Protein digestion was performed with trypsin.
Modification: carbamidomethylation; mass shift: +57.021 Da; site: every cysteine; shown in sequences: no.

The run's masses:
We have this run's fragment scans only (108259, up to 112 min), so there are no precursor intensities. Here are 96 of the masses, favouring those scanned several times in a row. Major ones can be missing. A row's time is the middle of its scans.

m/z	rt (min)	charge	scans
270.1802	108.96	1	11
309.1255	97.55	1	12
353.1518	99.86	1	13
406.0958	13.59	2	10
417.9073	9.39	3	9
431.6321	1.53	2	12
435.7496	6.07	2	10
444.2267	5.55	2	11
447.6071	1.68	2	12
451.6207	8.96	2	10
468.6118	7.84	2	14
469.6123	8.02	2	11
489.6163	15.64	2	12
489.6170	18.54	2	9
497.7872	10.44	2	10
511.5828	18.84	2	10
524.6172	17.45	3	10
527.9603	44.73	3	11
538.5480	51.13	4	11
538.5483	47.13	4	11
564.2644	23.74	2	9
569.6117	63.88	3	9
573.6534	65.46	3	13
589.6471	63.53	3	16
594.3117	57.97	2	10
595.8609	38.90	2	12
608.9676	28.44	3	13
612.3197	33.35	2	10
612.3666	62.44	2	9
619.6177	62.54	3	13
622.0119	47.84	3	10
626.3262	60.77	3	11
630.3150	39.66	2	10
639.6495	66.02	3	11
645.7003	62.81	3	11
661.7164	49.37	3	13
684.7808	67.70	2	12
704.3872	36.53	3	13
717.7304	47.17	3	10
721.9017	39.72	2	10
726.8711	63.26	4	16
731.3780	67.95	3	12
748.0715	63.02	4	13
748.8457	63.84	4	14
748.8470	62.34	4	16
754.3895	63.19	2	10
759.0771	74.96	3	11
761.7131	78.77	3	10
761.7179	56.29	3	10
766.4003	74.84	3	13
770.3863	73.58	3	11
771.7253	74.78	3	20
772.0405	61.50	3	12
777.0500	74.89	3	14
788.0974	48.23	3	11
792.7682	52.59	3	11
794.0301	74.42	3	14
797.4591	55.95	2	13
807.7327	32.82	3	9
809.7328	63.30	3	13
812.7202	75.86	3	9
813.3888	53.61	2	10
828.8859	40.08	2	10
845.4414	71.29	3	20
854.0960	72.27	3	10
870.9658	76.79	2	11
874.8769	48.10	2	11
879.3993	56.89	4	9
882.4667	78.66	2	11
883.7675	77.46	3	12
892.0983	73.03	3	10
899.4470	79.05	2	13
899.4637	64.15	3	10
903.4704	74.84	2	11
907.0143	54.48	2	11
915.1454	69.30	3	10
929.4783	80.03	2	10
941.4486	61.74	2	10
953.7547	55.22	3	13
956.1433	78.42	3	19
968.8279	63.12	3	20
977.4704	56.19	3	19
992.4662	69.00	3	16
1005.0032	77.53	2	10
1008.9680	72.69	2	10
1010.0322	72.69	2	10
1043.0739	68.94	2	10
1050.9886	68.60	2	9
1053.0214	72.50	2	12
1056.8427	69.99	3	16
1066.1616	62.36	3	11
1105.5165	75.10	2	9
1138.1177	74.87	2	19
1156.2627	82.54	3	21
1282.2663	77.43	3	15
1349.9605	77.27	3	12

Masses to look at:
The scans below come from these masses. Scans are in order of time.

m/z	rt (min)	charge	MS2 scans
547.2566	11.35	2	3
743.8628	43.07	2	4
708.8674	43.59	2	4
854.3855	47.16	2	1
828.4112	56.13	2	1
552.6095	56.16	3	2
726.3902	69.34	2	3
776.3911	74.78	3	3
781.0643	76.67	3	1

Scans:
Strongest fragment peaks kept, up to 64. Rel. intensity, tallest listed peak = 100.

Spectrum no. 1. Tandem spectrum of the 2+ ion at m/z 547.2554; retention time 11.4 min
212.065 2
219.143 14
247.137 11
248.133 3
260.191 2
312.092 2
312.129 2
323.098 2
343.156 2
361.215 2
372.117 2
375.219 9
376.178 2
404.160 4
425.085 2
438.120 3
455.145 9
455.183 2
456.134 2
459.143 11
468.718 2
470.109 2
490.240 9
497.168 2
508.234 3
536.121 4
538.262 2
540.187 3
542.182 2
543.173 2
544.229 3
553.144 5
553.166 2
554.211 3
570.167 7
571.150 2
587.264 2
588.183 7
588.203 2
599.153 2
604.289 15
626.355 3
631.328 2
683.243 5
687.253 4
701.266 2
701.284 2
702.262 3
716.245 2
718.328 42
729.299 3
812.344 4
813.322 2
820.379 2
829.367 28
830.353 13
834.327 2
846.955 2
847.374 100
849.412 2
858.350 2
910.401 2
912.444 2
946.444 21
What it could be:
1. FVENNDDLK - high, 99%
Fragment ions: y2 = 260.19 | int. VEN = 343.16 | y3 = 375.22 | b3 = 376.18 | int. NNDD = 459.14 | y4 = 490.24 | precursor-H2O++ = 538.26 | y5-NH3 = 587.26 | y5 = 604.29 | b6-H2O = 701.28 | b6-NH3 = 702.26 | y6 = 718.33 | y7-H2O = 829.37 | y7-NH3 = 830.35 | b7 = 834.33 | y7 = 847.37 | y8 = 946.44

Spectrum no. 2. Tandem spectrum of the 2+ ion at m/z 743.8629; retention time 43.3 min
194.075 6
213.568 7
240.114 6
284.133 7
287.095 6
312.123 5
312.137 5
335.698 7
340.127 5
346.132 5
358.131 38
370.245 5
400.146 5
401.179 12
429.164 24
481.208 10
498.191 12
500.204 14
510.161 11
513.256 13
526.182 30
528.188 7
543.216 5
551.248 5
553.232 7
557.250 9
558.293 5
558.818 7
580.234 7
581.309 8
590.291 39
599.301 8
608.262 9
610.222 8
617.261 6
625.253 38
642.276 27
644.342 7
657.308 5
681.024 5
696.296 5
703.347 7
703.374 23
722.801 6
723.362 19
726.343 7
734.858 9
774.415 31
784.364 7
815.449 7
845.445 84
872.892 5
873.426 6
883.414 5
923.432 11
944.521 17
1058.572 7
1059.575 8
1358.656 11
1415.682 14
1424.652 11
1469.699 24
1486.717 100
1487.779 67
What it could be:
1. AGNDANVAALGEAWK - high, 99%
Fragment ions: int. GND = 287.10 | b4-H2O = 340.13 | b4 = 358.13 | b6-NH3 = 526.18 | b6 = 543.22 | y5 = 590.29 | b7-NH3 = 625.25 | b7 = 642.28 | b8-NH3 = 696.30 | y6 = 703.37 | precursor-H2O++ = 734.86 | y7 = 774.42 | b9 = 784.36 | y8 = 845.45 | y9 = 944.52 | y10 = 1058.57 | y10 iso1 = 1059.58 | y13 = 1358.66 | y14 = 1415.68 | precursor = 1486.72

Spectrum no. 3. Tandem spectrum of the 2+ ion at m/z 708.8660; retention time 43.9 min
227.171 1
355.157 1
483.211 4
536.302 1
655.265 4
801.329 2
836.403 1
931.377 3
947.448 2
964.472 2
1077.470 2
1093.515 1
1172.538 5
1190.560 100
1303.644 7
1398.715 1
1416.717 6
What it could be:
1. ILPEQQGDFEKL - high, 99%
Fragment ions: b2 = 227.17 | int. PEQ = 355.16 | y4 = 536.30 | int. PEQQGD = 655.27 | y7 = 836.40 | y8-NH3 = 947.45 | y8 = 964.47 | y9 = 1093.52 | y10-H2O = 1172.54 | y10 = 1190.56 | y11 = 1303.64 | precursor = 1416.72

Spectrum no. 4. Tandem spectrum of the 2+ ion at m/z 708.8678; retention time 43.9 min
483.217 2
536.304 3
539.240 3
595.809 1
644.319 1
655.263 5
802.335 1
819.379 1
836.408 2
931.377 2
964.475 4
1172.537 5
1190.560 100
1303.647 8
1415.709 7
The same precursor as scan 3 and at about the same time. The peaks in common include that scan's y4, y7, y8, y10 and y11.
What it could be:
1. ILPEQQGDFEKL - fairly high, 90%
Fragment ions: int. PEQQ = 483.22 | y4 = 536.30 | int. PEQQGD = 655.26 | y7-NH3 = 819.38 | y7 = 836.41 | y8 = 964.48 | y10-H2O = 1172.54 | y10 = 1190.56 | y11 = 1303.65

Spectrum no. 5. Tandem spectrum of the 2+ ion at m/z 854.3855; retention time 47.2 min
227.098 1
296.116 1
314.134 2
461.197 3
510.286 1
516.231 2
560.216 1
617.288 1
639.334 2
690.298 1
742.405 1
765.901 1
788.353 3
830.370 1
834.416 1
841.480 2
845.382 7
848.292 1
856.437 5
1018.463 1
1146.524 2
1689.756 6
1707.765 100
What it could be:
1. PESFTQTYDEYISK - fairly high, 90%
Fragment ions: b2 = 227.10 | b3-H2O = 296.12 | b3 = 314.13 | b4 = 461.20 | y4 = 510.29 | y5 = 639.33 | b6 = 690.30 | precursor-H2O++ = 845.38 | y8 = 1018.46 | y9 = 1146.52 | precursor = 1707.77

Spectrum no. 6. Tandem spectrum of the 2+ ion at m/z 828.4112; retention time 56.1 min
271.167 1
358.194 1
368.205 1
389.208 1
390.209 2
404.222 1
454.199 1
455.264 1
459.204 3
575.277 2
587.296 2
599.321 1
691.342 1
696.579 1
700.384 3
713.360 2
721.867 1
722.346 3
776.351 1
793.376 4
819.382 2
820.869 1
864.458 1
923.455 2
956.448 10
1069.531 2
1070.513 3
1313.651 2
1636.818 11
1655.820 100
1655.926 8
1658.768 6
What it could be:
1. ETLDKIYAFADDVR - high, 99%
Fragment ions: y3 = 389.21 | b4 = 459.20 | y5 = 575.28 | b5 = 587.30 | y10++ = 599.32 | b6 = 700.38 | y12++ = 713.36 | y6 = 722.35 | y7-NH3 = 776.35 | y7 = 793.38 | y8 = 956.45 | y9 = 1069.53 | precursor = 1655.82

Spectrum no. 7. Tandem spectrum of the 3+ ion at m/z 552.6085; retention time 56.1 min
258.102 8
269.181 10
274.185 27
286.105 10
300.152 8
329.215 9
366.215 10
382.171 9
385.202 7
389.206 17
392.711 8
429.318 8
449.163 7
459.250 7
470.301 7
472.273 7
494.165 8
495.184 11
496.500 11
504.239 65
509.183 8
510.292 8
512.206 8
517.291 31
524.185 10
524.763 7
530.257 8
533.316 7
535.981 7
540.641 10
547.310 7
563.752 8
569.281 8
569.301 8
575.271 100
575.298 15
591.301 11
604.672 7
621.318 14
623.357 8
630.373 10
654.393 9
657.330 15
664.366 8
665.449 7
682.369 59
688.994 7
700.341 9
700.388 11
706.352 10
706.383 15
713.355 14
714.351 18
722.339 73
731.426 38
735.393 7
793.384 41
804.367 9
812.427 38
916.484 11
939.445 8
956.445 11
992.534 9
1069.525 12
Same neutral mass as scan 6, at another charge and at about the same time. The peaks in common include scan 6's b6, y3, y5, y6, y7, y8, y9 and y12++.
What it could be:
1. ETLDKIYAFADDVR - high, 99%
Fragment ions: y2 = 274.19 | int. YAF = 382.17 | y3 = 389.21 | int. FADD = 449.16 | y4 = 504.24 | b5-H2O = 569.30 | y5 = 575.27 | b6-H2O = 682.37 | b6 = 700.39 | y12++ = 713.36 | y6 = 722.34 | y7 = 793.38 | b8-H2O = 916.48 | y8 = 956.45 | y9 = 1069.53

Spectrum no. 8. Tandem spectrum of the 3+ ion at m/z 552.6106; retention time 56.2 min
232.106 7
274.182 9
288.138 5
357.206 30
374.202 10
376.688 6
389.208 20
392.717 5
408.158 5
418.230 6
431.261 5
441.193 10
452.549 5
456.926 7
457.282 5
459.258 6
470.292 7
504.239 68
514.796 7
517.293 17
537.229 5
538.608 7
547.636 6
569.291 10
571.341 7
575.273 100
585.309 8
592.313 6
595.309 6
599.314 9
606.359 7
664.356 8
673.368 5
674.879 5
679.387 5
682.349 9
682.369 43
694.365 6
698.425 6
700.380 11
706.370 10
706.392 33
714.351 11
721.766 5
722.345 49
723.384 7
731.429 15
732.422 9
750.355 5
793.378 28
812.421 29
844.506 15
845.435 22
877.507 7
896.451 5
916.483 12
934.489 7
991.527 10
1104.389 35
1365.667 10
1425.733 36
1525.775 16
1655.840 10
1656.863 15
Same neutral mass as scan 6, at another charge and at about the same time. The peaks in common include scan 6's b6, y3, y5, y6, y7 and y10++.
What it could be:
1. ETLDKIYAFADDVR - high, 99%
Fragment ions: y2 = 274.18 | y5++ = 288.14 | y3 = 389.21 | b4-H2O = 441.19 | int. LDKI = 470.29 | y4 = 504.24 | b5-H2O = 569.29 | y5 = 575.27 | y10++ = 599.31 | b6-H2O = 682.37 | b6 = 700.38 | y6 = 722.35 | y7 = 793.38 | b7-H2O = 845.44 | b8-H2O = 916.48 | b8 = 934.49 | y12 = 1425.73

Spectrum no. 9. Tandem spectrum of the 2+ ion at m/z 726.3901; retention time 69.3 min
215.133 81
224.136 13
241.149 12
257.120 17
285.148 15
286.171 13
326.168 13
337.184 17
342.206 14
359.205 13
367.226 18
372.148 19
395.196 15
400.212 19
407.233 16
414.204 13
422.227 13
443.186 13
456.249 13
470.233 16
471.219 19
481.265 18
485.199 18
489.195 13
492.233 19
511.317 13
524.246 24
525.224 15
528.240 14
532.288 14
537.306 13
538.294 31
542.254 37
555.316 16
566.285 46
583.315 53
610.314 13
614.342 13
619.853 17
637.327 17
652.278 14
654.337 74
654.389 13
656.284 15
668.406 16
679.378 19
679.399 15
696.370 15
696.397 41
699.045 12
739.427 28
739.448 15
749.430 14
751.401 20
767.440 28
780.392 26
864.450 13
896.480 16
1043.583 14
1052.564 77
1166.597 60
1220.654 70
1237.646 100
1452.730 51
What it could be:
1. GVGQQILADAVNAPV - high, 99%
Fragment ions: y3 = 286.17 | y4 = 400.21 | b5 = 470.23 | b6-NH3 = 566.29 | b6 = 583.32 | a7 = 668.41 | b7-NH3 = 679.38 | b7 = 696.40 | b8-H2O = 749.43 | b8 = 767.44 | b9-H2O = 864.45 | b11 = 1052.56 | b12 = 1166.60 | y12-H2O = 1220.65 | b13 = 1237.65

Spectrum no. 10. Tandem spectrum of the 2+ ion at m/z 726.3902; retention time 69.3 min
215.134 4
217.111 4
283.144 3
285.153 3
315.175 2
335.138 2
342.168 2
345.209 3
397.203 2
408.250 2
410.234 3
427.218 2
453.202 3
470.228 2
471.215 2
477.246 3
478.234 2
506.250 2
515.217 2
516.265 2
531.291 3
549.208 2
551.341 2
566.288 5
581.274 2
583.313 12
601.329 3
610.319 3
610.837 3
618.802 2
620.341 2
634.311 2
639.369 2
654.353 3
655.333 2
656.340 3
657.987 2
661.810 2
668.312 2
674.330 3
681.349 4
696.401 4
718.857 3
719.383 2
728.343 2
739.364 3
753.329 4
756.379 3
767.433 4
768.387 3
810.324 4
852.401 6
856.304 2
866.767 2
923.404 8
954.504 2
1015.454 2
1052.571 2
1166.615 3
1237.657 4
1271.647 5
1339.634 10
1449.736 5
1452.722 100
Same precursor as scan 9 and at about the same time. Shared peaks include that scan's b5, b6, b7, b8, b11, b12 and b13.
What it could be:
1. GVGQQILADAVNAPV - high, 99%
Fragment ions: y2 = 215.13 | b4 = 342.17 | b5-NH3 = 453.20 | b5 = 470.23 | b6-NH3 = 566.29 | b6 = 583.31 | y7-NH3 = 668.31 | b7 = 696.40 | y8-NH3 = 739.36 | y8 = 756.38 | b8 = 767.43 | b11 = 1052.57 | b12 = 1166.62 | b13 = 1237.66

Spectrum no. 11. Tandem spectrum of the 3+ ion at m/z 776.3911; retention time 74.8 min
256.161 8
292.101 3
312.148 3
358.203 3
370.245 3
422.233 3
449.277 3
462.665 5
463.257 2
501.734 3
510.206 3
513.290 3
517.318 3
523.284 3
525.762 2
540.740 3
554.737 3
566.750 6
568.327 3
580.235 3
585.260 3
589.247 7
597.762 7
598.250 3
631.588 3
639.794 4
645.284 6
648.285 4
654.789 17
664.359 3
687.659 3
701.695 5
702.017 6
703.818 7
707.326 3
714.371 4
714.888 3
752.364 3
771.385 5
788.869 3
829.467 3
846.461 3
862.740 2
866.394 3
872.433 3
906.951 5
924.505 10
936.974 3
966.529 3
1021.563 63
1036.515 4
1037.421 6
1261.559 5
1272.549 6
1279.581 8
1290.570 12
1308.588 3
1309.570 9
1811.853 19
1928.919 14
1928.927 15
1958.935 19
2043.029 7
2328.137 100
What it could be:
1. AALIFGNVKPGDAATLMDYTMK - fairly high, 90%
Fragment ions: b3 = 256.16 | y8++ = 501.73 | y13++ = 707.33 | y14++ = 771.39 | y19++ = 1036.52 | y17 = 1811.85 | y18 = 1958.94

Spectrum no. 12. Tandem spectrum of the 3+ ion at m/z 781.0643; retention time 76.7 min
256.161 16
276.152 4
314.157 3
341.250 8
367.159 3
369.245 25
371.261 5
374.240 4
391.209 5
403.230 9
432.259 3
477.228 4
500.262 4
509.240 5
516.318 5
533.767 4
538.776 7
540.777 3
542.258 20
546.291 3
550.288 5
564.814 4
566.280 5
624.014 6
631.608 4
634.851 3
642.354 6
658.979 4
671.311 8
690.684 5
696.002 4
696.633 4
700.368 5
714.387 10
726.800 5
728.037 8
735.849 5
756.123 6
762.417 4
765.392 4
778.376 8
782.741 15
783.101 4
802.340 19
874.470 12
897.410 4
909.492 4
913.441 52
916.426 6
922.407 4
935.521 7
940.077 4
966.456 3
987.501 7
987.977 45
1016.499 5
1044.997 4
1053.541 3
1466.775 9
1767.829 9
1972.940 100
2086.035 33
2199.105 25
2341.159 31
What it could be: unidentified

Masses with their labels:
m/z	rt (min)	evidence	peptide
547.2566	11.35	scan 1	FVENNDDLK
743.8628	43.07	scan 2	AGNDANVAALGEAWK
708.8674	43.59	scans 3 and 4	ILPEQQGDFEKL
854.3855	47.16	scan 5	PESFTQTYDEYISK
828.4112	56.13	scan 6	ETLDKIYAFADDVR
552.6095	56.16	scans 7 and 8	ETLDKIYAFADDVR
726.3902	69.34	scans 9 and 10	GVGQQILADAVNAPV
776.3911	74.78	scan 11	AALIFGNVKPGDAATLMDYTMK
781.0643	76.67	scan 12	unknown